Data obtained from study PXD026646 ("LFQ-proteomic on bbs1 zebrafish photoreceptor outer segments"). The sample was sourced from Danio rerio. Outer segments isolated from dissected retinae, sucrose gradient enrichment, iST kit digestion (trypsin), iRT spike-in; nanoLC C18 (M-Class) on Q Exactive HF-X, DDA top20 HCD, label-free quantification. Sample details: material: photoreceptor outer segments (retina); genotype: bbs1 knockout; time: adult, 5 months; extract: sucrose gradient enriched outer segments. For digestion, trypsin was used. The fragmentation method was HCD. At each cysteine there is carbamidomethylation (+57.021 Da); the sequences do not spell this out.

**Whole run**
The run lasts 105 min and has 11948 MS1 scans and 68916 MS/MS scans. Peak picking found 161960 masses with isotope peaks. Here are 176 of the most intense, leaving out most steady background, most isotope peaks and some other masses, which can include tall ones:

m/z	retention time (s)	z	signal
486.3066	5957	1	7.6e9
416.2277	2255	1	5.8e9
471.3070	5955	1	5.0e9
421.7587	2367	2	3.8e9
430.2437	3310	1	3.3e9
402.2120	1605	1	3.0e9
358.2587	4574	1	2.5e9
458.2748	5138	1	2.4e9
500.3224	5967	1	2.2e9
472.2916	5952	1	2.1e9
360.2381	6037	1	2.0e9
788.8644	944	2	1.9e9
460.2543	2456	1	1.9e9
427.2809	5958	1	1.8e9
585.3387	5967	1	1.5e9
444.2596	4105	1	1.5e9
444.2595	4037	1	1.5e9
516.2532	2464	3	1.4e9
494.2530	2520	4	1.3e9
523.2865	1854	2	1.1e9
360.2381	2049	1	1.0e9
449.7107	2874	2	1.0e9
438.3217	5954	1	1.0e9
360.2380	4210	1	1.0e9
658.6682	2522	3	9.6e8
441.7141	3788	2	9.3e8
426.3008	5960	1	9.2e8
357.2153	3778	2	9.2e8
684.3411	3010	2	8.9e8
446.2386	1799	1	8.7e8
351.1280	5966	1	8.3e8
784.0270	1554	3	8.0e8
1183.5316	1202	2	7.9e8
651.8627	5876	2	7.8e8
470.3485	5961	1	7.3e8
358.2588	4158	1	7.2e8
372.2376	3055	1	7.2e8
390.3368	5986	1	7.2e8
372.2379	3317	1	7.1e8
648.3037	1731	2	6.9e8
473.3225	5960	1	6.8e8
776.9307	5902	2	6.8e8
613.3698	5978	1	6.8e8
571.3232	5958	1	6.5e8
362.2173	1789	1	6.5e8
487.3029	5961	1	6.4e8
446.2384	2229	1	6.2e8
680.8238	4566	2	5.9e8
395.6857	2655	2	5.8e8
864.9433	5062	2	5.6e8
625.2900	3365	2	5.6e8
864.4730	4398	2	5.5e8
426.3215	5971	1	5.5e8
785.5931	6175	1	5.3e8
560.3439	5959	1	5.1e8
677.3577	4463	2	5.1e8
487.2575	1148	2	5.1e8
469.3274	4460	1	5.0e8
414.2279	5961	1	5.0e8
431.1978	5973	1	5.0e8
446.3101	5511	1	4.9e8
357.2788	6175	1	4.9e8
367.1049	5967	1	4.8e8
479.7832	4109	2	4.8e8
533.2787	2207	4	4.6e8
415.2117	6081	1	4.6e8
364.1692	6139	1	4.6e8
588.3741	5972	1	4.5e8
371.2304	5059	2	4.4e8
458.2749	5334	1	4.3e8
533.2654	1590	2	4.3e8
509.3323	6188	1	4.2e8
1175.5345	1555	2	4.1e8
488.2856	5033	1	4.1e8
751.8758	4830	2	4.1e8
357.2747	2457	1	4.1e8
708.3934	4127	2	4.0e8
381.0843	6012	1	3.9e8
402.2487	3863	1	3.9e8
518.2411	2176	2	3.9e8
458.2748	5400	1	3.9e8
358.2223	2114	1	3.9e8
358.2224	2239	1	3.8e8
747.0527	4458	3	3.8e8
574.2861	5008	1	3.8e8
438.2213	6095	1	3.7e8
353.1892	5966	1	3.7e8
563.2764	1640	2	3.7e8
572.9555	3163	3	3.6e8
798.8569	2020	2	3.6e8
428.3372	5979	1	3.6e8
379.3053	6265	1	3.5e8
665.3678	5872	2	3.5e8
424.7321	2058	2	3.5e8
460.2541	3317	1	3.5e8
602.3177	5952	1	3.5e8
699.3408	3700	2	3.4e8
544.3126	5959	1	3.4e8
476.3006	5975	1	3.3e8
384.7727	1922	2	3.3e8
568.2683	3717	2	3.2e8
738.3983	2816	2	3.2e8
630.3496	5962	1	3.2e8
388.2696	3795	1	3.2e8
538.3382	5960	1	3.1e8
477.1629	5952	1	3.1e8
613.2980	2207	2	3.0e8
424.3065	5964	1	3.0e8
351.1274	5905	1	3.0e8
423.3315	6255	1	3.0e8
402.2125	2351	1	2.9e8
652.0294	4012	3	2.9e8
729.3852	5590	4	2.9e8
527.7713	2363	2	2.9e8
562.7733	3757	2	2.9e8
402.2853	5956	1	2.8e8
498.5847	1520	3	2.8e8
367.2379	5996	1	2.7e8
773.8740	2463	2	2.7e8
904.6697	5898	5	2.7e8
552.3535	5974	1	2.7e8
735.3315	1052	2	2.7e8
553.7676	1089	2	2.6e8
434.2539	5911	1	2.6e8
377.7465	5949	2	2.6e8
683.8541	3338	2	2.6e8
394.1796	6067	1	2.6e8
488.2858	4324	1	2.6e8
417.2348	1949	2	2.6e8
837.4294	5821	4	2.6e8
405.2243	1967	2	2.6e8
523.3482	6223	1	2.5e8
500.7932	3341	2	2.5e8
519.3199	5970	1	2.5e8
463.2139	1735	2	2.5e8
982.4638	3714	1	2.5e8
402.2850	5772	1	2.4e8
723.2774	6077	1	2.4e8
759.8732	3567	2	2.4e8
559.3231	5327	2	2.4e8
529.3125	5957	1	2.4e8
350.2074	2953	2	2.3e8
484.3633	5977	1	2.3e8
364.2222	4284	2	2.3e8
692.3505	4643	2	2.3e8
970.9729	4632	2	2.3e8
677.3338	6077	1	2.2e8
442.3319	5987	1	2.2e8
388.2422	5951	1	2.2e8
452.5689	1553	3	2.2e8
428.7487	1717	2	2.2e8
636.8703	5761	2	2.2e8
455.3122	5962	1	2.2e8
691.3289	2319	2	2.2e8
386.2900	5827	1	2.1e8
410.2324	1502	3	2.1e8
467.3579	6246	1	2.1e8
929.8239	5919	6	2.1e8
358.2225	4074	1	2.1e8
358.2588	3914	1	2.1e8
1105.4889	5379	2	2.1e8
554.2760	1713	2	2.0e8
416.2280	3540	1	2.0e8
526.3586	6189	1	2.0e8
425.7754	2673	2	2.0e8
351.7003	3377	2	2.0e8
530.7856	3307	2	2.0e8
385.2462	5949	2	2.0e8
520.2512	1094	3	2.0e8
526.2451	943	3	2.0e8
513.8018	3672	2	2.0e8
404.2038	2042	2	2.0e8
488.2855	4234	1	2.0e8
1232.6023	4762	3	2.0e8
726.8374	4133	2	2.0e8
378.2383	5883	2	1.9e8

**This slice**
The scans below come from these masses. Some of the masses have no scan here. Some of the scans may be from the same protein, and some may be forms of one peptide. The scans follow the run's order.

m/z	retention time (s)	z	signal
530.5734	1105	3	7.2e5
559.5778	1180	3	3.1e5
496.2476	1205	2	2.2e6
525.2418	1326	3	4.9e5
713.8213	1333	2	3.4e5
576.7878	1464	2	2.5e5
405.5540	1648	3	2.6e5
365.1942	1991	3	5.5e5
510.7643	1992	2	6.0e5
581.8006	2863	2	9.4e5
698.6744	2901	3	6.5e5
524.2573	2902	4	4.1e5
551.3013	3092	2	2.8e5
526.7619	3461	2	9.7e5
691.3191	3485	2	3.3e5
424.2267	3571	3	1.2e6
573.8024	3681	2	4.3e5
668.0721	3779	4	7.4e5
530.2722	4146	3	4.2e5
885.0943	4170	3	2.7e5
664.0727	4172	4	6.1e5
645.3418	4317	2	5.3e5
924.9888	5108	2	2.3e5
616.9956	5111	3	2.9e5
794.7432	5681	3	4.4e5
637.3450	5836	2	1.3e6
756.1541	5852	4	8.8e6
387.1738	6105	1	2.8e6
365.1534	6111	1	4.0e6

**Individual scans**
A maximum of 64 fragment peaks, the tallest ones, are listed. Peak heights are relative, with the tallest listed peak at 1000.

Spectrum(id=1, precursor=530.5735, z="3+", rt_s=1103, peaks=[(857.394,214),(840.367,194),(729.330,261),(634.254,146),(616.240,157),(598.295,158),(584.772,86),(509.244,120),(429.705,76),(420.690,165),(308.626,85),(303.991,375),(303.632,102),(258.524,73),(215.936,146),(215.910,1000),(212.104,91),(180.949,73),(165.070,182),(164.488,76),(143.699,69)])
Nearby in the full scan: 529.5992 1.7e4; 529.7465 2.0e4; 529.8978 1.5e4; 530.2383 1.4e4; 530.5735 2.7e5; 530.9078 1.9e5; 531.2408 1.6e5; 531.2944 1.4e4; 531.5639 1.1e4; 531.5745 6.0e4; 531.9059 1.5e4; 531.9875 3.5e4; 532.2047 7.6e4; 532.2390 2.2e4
Proposed peptide: M[+15.9949]QEQTVQMEHQGK
Conf.: very likely, 90%
Fragment ions:
y6 729.330
y7 857.394
y7-NH3 840.367
y7-NH3²⁺ 420.690
y5 598.295
b5-H2O 616.240
b5 634.254
parent-CH4SO³⁺ 509.244
b2-CH4SO 212.104
y10-NH3²⁺ 584.772

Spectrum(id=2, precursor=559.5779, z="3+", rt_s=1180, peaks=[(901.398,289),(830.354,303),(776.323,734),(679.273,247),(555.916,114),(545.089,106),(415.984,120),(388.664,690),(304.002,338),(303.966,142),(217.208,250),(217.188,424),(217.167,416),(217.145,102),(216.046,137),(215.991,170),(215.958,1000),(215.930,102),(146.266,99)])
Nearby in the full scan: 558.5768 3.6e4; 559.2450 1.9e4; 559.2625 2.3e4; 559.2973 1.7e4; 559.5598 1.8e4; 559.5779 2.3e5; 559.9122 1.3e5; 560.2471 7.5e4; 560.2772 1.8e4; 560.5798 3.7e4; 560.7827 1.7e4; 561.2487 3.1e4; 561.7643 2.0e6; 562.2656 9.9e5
Proposed peptide: KGDGEQTGGAPMEDRE
Conf.: toss-up, 60%
Also possible: another sequence or form (toss-up, 40%)
Fragment ions:
y6 776.323
y6²⁺ 388.664
b9 830.354
b10 901.398
y5 679.273

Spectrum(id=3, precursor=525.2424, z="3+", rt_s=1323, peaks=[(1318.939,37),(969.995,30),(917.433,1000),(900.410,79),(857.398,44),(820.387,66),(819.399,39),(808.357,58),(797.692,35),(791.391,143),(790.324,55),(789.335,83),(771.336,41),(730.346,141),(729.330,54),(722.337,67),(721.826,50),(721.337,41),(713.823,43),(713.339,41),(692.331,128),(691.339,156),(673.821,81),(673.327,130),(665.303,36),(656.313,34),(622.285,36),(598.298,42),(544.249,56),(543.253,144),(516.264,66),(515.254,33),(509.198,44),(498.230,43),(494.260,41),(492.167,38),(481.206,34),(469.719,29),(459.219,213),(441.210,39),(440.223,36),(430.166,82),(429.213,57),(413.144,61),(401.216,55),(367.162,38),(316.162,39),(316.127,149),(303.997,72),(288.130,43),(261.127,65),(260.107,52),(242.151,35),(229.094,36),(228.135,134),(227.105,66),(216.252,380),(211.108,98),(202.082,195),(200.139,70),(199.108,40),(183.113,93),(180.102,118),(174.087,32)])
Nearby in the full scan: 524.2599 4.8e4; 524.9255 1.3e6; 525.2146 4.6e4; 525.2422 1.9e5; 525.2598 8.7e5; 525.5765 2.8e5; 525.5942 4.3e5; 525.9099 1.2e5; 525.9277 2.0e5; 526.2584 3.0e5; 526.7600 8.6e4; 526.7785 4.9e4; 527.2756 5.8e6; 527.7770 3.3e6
Against scan 1, this peptide measures about 15.99 Da lighter. Shared peaks include that scan's y5, y6 and y7.
Proposed peptide: MQEQTVQMEHQGK
Conf.: very likely, 90%
Fragment ions:
y6 729.330
b2 260.107
y12²⁺ 721.826
y7 857.398
y5 598.298
y12-NH3²⁺ 713.339
Likely interfering peptide: INSNNIPEGSERDK/3 at m/z 524.93, with b2 228.135, b4 429.213, b5 543.253, y6 691.339, y8 917.433

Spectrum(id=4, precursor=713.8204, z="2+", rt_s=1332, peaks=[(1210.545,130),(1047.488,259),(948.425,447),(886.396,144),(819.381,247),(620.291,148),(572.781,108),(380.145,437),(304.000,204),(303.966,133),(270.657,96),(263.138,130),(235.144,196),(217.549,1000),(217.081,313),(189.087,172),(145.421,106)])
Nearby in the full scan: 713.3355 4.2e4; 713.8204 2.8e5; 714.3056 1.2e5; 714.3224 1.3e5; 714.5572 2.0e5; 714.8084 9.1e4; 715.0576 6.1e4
Proposed peptide: SEYVEAQESQEK
Conf.: very likely, 90%
Fragment ions:
y8 948.425
b3 380.145
b2 217.081
y9 1047.488
y7 819.381
internal YV-CO 235.144
a2 189.087
y5 620.291
internal YV 263.138
y10 1210.545

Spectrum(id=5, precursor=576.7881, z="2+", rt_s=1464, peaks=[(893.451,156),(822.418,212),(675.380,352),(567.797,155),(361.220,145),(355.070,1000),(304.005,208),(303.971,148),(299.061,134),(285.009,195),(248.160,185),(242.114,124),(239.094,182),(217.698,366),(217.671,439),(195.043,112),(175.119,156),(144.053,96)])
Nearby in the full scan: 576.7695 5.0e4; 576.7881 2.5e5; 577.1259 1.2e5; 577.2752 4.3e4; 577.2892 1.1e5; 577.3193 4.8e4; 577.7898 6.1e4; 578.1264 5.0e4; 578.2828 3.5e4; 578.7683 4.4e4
Proposed peptide: ATSAM[+15.9949]SNISVR
Conf.: near certain, 99%
Fragment ions:
y6 675.380
y7 822.418
y8 893.451
y1 175.119
y3 361.220
b3-H2O 242.114

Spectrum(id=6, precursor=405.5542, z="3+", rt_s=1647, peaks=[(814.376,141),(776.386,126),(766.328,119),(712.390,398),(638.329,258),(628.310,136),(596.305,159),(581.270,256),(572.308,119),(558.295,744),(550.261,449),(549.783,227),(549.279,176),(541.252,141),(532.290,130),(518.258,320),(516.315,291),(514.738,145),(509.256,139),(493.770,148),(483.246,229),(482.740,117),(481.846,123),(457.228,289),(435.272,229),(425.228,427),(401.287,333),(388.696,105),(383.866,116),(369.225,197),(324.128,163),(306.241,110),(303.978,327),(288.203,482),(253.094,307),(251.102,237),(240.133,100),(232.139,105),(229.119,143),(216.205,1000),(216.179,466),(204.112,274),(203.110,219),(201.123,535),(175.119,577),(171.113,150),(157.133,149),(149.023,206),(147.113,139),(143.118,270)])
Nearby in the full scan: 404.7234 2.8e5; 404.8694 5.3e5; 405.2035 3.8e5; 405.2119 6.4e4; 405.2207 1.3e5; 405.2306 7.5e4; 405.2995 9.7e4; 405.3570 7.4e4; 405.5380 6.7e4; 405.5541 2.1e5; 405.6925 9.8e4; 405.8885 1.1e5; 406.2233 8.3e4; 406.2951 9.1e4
Proposed peptide: VERENADIIR
Conf.: near certain, 99%
Fragment ions:
y9²⁺ 558.295
y1 175.119
a2 201.123
y2 288.203
y3 401.287
y4 516.315
y9-NH3²⁺ 549.783
y8²⁺ 493.770
b2 229.119
b7 814.376
b5 628.310

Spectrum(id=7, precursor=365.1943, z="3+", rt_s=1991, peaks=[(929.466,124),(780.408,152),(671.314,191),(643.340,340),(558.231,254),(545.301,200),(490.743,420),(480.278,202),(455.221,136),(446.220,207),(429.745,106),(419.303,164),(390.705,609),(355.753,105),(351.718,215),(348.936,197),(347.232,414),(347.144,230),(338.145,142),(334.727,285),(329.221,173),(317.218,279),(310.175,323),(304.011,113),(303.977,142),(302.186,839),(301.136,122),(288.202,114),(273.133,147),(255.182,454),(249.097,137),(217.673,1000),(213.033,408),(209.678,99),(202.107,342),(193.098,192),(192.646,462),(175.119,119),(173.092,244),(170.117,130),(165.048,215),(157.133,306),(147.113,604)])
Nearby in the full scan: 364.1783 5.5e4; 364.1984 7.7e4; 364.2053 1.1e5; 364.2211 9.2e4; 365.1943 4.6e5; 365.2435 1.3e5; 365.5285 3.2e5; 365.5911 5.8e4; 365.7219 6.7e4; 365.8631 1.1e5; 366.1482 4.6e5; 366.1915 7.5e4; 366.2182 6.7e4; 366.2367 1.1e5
Proposed peptide: LAEHYGIYK
Conf.: near certain, 99%
Fragment ions:
y6²⁺ 390.705
y1 147.113
y8²⁺ 490.743
y5 643.340
y2 310.175
a2 157.133
y7-H2O²⁺ 446.220
y4 480.278
b6 671.314
y6 780.408
internal AEH 338.145
y7²⁺ 455.221
b8-H2O 929.466

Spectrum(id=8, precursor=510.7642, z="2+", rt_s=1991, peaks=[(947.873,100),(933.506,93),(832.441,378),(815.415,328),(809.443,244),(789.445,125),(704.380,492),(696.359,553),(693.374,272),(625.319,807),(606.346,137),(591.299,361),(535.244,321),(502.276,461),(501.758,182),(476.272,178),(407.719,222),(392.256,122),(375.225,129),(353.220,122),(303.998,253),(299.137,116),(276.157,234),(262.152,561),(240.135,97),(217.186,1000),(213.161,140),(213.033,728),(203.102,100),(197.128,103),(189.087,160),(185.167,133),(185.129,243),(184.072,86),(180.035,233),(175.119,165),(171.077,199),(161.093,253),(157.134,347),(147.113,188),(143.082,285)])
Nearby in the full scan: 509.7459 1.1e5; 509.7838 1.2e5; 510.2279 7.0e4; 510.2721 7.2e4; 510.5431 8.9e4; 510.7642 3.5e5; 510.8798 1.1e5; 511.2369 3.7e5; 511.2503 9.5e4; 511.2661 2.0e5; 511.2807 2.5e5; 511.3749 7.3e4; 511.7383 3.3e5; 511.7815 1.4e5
Proposed peptide: STQLDSLEK
Conf.: near certain, 99%
Fragment ions:
y6 704.380
y7 832.441
y5 591.299
y7-NH3 815.415
a2 161.093
y2 276.157
y7-H2O²⁺ 407.719
b2-H2O 171.077
y1 147.113
parent-H2O²⁺ 501.758
y4 476.272
b2 189.087
b3-H2O 299.137

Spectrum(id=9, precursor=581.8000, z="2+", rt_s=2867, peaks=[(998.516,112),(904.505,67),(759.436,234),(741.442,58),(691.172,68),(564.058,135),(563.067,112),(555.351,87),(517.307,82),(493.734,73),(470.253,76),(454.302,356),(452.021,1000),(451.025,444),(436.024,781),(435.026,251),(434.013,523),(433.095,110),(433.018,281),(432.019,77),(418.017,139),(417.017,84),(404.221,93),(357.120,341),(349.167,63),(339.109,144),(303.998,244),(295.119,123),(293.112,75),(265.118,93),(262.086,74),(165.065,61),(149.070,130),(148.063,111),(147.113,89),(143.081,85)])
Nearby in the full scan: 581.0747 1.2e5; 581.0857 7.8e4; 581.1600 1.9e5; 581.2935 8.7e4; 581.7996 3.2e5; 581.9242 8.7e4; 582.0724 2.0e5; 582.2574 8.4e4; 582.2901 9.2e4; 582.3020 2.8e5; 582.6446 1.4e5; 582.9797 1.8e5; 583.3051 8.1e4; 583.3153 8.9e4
Proposed peptide: AANM[+15.9949]GFTPPLK
Conf.: very likely, 90%
Fragment ions:
y4 454.302
y7 759.436
y1 147.113
y5 555.351
b2 143.081

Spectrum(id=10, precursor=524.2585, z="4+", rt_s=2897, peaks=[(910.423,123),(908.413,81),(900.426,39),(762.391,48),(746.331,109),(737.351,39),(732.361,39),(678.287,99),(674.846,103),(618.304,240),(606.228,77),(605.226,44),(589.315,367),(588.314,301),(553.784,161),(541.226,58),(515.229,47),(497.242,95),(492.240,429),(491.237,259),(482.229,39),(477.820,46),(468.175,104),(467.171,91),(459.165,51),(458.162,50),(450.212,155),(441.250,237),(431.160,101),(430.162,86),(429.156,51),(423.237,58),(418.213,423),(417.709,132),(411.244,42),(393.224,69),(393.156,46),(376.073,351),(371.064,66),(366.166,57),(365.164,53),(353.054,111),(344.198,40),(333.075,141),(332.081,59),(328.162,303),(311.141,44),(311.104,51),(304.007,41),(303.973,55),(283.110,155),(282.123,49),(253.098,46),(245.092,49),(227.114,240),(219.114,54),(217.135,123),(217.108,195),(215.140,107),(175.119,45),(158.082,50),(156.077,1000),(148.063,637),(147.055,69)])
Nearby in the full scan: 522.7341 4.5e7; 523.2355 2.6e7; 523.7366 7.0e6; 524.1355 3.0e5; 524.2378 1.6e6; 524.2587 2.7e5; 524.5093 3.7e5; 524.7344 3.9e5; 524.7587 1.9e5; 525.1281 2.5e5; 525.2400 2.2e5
Proposed peptide: KGESQTDIEIAREEDFAR
Conf.: very likely, 90%
Fragment ions:
y10²⁺ 618.304
y9²⁺ 553.784
b7 746.331
y11²⁺ 674.846
y8²⁺ 497.242
y3 393.224
y1 175.119
y12²⁺ 732.361

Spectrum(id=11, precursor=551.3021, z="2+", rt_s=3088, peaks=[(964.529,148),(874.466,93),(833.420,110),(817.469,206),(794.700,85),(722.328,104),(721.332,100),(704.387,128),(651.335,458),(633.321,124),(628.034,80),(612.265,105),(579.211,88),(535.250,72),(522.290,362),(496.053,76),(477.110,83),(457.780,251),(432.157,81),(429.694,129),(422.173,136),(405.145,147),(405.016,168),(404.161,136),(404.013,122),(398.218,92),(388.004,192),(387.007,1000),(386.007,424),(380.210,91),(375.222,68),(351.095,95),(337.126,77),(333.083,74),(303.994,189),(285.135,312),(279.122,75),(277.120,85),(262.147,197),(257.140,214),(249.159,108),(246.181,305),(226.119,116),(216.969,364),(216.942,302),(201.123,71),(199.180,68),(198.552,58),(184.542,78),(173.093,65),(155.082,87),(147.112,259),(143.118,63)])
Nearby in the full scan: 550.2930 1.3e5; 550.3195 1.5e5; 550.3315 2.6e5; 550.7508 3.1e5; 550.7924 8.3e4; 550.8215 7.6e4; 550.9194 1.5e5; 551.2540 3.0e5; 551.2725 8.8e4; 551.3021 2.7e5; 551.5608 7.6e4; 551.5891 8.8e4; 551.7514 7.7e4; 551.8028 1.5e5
Proposed peptide: HFIVEDTLK
Conf.: very likely, 95%
Fragment ions:
b2 285.135
y1 147.112
a2 257.140
y7 817.469
y8 964.529
y6 704.387
b3 398.218
b3-H2O 380.210

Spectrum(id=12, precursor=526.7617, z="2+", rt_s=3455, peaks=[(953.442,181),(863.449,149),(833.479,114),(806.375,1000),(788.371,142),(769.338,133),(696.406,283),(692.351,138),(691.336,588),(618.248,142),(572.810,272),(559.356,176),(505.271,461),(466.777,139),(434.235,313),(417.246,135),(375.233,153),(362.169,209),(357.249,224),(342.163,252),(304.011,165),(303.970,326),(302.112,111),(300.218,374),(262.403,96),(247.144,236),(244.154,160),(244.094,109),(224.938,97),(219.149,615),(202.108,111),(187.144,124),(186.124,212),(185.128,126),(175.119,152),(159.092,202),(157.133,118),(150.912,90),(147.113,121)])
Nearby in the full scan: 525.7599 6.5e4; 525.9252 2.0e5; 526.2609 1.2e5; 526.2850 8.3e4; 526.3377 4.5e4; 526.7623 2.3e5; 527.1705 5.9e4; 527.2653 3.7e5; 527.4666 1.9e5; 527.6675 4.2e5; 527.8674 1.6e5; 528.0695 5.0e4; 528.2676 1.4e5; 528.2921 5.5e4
Proposed peptide: VFDWAATSR
Conf.: near certain, 99%
Fragment ions:
y7 806.375
a2 219.149
y5 505.271
y4 434.235
b2 247.144
b3 362.169
Imm-W 159.092
y8 953.442
y1 175.119
y7-H2O 788.371
internal DW 302.112

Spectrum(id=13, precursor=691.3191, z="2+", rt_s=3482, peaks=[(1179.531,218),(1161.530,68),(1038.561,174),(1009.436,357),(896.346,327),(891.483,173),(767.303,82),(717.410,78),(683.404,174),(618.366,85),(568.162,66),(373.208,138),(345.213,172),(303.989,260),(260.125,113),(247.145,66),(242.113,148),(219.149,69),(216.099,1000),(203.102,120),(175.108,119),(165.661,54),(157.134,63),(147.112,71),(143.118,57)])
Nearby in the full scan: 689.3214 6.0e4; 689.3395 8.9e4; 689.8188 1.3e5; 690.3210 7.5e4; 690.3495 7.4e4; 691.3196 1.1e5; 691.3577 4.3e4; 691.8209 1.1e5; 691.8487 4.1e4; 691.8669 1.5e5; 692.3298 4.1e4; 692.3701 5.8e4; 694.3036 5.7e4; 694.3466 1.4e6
Proposed peptide: unknown

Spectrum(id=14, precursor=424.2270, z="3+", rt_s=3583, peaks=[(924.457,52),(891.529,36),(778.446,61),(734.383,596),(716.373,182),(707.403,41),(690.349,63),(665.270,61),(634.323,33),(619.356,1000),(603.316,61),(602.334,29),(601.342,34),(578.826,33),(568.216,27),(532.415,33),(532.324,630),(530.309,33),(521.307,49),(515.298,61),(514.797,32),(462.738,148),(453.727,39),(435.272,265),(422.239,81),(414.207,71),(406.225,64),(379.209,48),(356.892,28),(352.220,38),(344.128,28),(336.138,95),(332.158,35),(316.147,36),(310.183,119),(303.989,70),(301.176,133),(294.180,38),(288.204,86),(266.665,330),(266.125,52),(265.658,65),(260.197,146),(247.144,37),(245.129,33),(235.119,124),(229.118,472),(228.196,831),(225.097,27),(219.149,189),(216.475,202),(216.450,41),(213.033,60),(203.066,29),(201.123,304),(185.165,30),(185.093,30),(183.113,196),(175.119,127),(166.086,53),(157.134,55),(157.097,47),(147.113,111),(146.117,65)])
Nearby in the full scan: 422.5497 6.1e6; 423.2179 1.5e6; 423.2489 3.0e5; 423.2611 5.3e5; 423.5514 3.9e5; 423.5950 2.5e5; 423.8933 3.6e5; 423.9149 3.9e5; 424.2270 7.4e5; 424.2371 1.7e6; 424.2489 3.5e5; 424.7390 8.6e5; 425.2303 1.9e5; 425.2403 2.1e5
Proposed peptide: VFVPHSPMDLK selected as M+1
Conf.: very likely, 90%
Fragment ions:
a2 219.149
y8²⁺ 462.738
y2 260.197
y1 147.113
y7²⁺ 414.207
y6 690.349
y5 603.316
y8 924.457
y8-H2O²⁺ 453.727
b2 247.144

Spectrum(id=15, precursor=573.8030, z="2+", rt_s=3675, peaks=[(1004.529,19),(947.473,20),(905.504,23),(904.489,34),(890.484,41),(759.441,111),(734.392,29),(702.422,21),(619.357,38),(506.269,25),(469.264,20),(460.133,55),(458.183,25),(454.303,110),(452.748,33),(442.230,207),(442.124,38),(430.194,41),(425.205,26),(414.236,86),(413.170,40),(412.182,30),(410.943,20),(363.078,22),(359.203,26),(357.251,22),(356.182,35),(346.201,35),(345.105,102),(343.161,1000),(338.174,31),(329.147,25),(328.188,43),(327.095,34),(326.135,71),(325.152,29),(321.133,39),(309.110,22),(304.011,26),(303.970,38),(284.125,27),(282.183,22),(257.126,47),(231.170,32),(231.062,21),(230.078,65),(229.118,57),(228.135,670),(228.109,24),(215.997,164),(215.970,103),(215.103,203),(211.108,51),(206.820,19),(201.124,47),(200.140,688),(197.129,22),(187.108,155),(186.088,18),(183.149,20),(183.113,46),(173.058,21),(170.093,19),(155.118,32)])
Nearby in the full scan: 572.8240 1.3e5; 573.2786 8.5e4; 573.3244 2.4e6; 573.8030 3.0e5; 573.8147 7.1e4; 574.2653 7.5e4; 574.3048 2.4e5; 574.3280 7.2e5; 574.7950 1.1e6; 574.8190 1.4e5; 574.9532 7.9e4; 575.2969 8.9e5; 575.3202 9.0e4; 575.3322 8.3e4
Proposed peptide: AANMGFTPPLK
Conf.: very likely, 90%
Fragment ions:
y7 759.441
y4 454.303
b3 257.126
y8 890.484
y3 357.251
y6 702.422
y9 1004.529

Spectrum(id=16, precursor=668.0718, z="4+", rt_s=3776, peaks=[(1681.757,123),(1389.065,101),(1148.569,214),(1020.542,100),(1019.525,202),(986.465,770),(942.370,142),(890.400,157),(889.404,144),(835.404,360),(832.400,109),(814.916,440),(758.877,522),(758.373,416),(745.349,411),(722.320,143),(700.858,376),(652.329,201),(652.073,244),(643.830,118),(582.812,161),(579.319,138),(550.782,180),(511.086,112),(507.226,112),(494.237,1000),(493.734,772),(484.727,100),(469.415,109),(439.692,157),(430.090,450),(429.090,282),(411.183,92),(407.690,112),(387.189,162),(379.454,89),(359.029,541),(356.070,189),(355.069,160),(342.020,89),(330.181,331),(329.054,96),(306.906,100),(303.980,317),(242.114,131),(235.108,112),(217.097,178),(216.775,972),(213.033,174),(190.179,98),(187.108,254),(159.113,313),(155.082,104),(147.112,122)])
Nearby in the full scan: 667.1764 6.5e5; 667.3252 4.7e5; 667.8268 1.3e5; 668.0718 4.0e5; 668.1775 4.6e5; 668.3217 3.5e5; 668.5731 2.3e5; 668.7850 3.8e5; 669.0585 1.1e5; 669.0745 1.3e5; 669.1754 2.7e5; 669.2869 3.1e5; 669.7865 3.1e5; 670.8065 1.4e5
Proposed peptide: M[+15.9949]DWLHGEGVLDNEGRPVAAETQTK
Conf.: very likely, 90%
Fragment ions:
y14²⁺+i 758.877
y15²⁺ 814.916
y14²⁺ 758.373
y13²⁺ 700.858
parent-CH4SO⁴⁺ 652.073
parent-CH4SO⁴⁺+i 652.329
b8 942.370
y11²⁺ 579.319
y1 147.112
y12²⁺ 643.830

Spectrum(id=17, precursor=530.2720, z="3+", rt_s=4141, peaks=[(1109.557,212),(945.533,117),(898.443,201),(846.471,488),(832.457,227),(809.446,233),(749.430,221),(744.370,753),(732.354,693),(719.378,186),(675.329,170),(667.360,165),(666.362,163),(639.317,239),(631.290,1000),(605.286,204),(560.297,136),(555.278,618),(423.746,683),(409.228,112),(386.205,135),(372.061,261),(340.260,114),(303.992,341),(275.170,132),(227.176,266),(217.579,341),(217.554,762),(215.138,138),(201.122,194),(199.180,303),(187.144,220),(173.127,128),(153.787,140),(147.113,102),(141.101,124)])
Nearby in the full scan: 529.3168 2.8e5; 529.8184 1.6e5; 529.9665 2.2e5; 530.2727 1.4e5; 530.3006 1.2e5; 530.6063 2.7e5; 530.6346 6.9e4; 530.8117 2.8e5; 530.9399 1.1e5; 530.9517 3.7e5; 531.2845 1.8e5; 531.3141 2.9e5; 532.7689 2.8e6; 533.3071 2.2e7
Proposed peptide: RLDMDLLGDGVEQK
Conf.: near certain, 99%
Fragment ions:
b5 631.290
b6 744.370
y7 732.354
y6 675.329
y5 560.297
y3-H2O 386.205
y2 275.170
y1 147.113

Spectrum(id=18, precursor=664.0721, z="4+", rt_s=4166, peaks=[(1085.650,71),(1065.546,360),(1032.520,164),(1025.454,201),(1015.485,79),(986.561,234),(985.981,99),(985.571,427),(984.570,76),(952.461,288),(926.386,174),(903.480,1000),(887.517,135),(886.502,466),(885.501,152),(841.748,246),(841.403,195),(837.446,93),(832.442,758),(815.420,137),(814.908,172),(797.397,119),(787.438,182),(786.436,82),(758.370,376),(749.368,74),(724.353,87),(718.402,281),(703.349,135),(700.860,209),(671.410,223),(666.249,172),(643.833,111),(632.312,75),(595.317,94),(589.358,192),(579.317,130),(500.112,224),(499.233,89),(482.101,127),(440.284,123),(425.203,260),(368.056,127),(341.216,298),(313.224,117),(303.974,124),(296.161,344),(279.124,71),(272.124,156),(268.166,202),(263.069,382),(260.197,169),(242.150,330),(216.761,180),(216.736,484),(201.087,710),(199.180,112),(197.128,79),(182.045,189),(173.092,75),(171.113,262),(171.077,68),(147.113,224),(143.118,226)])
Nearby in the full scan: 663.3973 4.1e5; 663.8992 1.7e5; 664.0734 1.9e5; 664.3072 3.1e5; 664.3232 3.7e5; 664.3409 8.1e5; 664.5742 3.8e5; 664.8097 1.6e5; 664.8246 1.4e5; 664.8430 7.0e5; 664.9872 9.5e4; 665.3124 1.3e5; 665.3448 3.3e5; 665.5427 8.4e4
Against scan 16, this peptide measures about 16.00 Da lighter. Recurring here: scan 16's y1, y11²⁺, y12²⁺, y13²⁺, y14²⁺ and y15²⁺. Moved by the same mass: scan 16's b8 to 926.386.
Proposed peptide: MDWLHGEGVLDNEGRPVAAETQTK
Conf.: very likely, 90%
Fragment ions:
y14²⁺ 758.370
y1 147.113
y13²⁺ 700.860
b9 1025.454
y23³⁺ 841.403
b8 926.386
y15²⁺ 814.908
y20³⁺ 703.349
y11²⁺ 579.317
y12²⁺ 643.833
y19²⁺ 985.981
b19-H2O²⁺ 1015.485
y14-H2O²⁺ 749.368

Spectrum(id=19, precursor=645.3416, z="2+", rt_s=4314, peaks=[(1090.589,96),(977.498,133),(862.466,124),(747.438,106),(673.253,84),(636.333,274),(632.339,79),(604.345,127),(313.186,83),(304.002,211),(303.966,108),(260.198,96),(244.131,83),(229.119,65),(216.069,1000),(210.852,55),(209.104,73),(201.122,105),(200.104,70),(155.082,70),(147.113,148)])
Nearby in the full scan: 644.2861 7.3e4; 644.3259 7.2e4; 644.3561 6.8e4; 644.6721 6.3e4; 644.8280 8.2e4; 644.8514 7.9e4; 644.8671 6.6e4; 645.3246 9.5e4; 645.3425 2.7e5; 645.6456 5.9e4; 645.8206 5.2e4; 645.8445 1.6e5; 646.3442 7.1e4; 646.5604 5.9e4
Proposed peptide: QALDDM[+15.9949]LNILK
Conf.: near certain, 99%
Fragment ions:
parent-H2O²⁺ 636.333
y1 147.113
y8 977.498
y7 862.466
y6 747.438
y9 1090.589
y2 260.198
b6-NH3 673.253
b3 313.186
b2 200.104

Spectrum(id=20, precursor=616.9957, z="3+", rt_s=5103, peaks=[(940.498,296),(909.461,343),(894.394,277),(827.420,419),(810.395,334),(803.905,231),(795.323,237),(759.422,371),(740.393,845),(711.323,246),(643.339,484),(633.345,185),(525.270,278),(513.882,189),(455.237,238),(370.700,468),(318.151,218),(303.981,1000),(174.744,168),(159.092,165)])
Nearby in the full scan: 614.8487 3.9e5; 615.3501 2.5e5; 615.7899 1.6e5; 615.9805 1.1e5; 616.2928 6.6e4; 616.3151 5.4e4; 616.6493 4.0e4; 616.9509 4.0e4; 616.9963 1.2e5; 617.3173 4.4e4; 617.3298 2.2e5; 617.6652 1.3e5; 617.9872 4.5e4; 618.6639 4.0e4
Proposed peptide: PQDALEGVVLSPPLEER
Conf.: very likely, 90%
Fragment ions:
y6 740.393
y5 643.339
y6²⁺ 370.700
y7 827.420
b9 909.461
b8 810.395
y8 940.498
b5 525.270
b7 711.323
y15-NH3²⁺ 803.905

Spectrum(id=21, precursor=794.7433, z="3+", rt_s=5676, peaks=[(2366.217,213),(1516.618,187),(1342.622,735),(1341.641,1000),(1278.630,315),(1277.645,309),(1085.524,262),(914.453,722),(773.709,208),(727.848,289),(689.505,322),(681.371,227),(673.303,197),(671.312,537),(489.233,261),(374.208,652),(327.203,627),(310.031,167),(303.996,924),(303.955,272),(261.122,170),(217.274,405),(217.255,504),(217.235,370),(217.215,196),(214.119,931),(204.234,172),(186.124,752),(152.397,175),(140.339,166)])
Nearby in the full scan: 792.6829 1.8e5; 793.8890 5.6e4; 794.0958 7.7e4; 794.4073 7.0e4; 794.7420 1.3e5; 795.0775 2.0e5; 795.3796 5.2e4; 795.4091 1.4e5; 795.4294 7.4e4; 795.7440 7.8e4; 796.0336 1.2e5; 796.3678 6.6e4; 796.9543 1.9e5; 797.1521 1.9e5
Proposed peptide: NVLLDPYLLPGGGAVEM[+15.9949]EVSHR
Conf.: toss-up, 60%
Also possible: another sequence or form (toss-up, 40%)
Fragment ions:
b2 214.119
a2 186.124
y17²⁺ 914.453
internal PYL 374.208
b3 327.203
y13²⁺ 671.312
y14²⁺ 727.848
internal LDPY 489.233

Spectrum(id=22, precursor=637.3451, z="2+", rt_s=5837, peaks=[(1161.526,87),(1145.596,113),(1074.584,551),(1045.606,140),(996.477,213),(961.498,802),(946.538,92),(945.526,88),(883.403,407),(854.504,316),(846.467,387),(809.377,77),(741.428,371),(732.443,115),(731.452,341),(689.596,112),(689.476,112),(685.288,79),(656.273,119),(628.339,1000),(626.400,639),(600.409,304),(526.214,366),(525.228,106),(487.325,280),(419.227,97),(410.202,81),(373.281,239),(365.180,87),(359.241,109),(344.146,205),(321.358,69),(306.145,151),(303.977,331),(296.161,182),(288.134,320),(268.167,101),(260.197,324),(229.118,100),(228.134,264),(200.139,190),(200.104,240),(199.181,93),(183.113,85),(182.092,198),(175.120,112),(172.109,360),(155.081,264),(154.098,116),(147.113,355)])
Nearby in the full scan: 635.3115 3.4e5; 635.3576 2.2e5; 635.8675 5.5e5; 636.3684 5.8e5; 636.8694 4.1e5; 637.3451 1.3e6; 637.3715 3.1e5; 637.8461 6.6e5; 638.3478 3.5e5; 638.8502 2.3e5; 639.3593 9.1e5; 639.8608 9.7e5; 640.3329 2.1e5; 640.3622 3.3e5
Compared with scan 19, this peptide measures about 15.99 Da lighter. Shared peaks include that scan's b2, y1 and y2. Shifted by that mass: scan 19's y6 to 731.452, y7 to 846.467, y8 to 961.498, y9 to 1074.584.
Proposed peptide: QALDDMLNILK
Conf.: near certain, 99%
Fragment ions:
parent-H2O²⁺ 628.339
y8 961.498
y9 1074.584
b8-H2O 883.403
y7 846.467
b5-NH3 526.214
a2 172.109
y1 147.113
y6 731.452
y2 260.197
y5 600.409
y4 487.325
internal LN 228.134
b2 200.104
y3 373.281
b9-H2O 996.477
internal LDD 344.146
b2-H2O 182.092
internal LN-CO 200.139
b3-NH3 296.161
b6-H2O 656.273
b5-H2O 525.228
internal LD 229.118
b4-H2O 410.202

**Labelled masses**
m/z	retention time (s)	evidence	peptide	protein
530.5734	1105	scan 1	M[+15.9949]QEQTVQMEHQGK	atad3
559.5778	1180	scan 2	KGDGEQTGGAPMEDRE (uncertain)	cct3, if the peptide is right
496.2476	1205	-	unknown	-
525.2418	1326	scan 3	MQEQTVQMEHQGK	atad3
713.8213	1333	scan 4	SEYVEAQESQEK	mospd2
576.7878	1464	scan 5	ATSAM[+15.9949]SNISVR	Si:ch211-175f12.2 (A0A8M9PDC4)
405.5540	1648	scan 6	VERENADIIR	atad3
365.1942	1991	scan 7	LAEHYGIYK	mrpl38
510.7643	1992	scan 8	STQLDSLEK	mrpl38
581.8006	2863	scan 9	AANM[+15.9949]GFTPPLK	atad3
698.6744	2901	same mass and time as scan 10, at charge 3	KGESQTDIEIAREEDFAR	cct3
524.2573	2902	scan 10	KGESQTDIEIAREEDFAR	cct3
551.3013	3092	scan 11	HFIVEDTLK	mospd2
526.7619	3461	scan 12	VFDWAATSR	atad3
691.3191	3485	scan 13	unknown	-
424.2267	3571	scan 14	VFVPHSPMDLK selected as M+1	Si:ch211-175f12.2 (A0A8M9PDC4)
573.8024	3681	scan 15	AANMGFTPPLK	atad3
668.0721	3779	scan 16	M[+15.9949]DWLHGEGVLDNEGRPVAAETQTK	atad3
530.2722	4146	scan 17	RLDMDLLGDGVEQK	Si:ch211-175f12.2 (A0A8M9PDC4)
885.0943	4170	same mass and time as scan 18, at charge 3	MDWLHGEGVLDNEGRPVAAETQTK	atad3
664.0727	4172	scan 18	MDWLHGEGVLDNEGRPVAAETQTK	atad3
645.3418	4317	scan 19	QALDDM[+15.9949]LNILK	cct3
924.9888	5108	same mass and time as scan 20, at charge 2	PQDALEGVVLSPPLEER	atad3
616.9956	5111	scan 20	PQDALEGVVLSPPLEER	atad3
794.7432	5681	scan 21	NVLLDPYLLPGGGAVEM[+15.9949]EVSHR (uncertain)	cct3, if the peptide is right
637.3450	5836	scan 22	QALDDMLNILK	cct3
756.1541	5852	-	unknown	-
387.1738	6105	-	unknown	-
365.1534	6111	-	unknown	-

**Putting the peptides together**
- Scans 1, 3, 6, 9, 12, 15, 16, 18 and 20: 6 peptides of ATPase family AAA domain containing 3 (atad3, Q6NZU8). These scans cover residues 74-86, 193-202, 305-321, 389-397 and 563-597 of its 621 residues.
- Scans 4 and 11: 2 peptides of Motile sperm domain-containing 2 (mospd2, A0A2R8QKX7). These scans cover residues 26-37 and 61-69 of its 526 residues.
- Scans 5, 14 and 17: 3 peptides of Si:ch211-175f12.2 (LOC556653, A0A8M9PDC4). These scans cover residues 172-185, 198-208 and 219-229 of its 304 residues.
- Scans 7 and 8: 2 peptides of Large ribosomal subunit protein mL38 (mrpl38, Q6NWB9). These scans cover residues 8-16 and 118-126 of its 345 residues.
- Scans 10, 19 and 22: 2 peptides of T-complex protein 1 subunit gamma (cct3, Q8JHI7). These scans cover residues 127-137 and 248-265 of its 543 residues. Scans 2 and 21 may belong here too.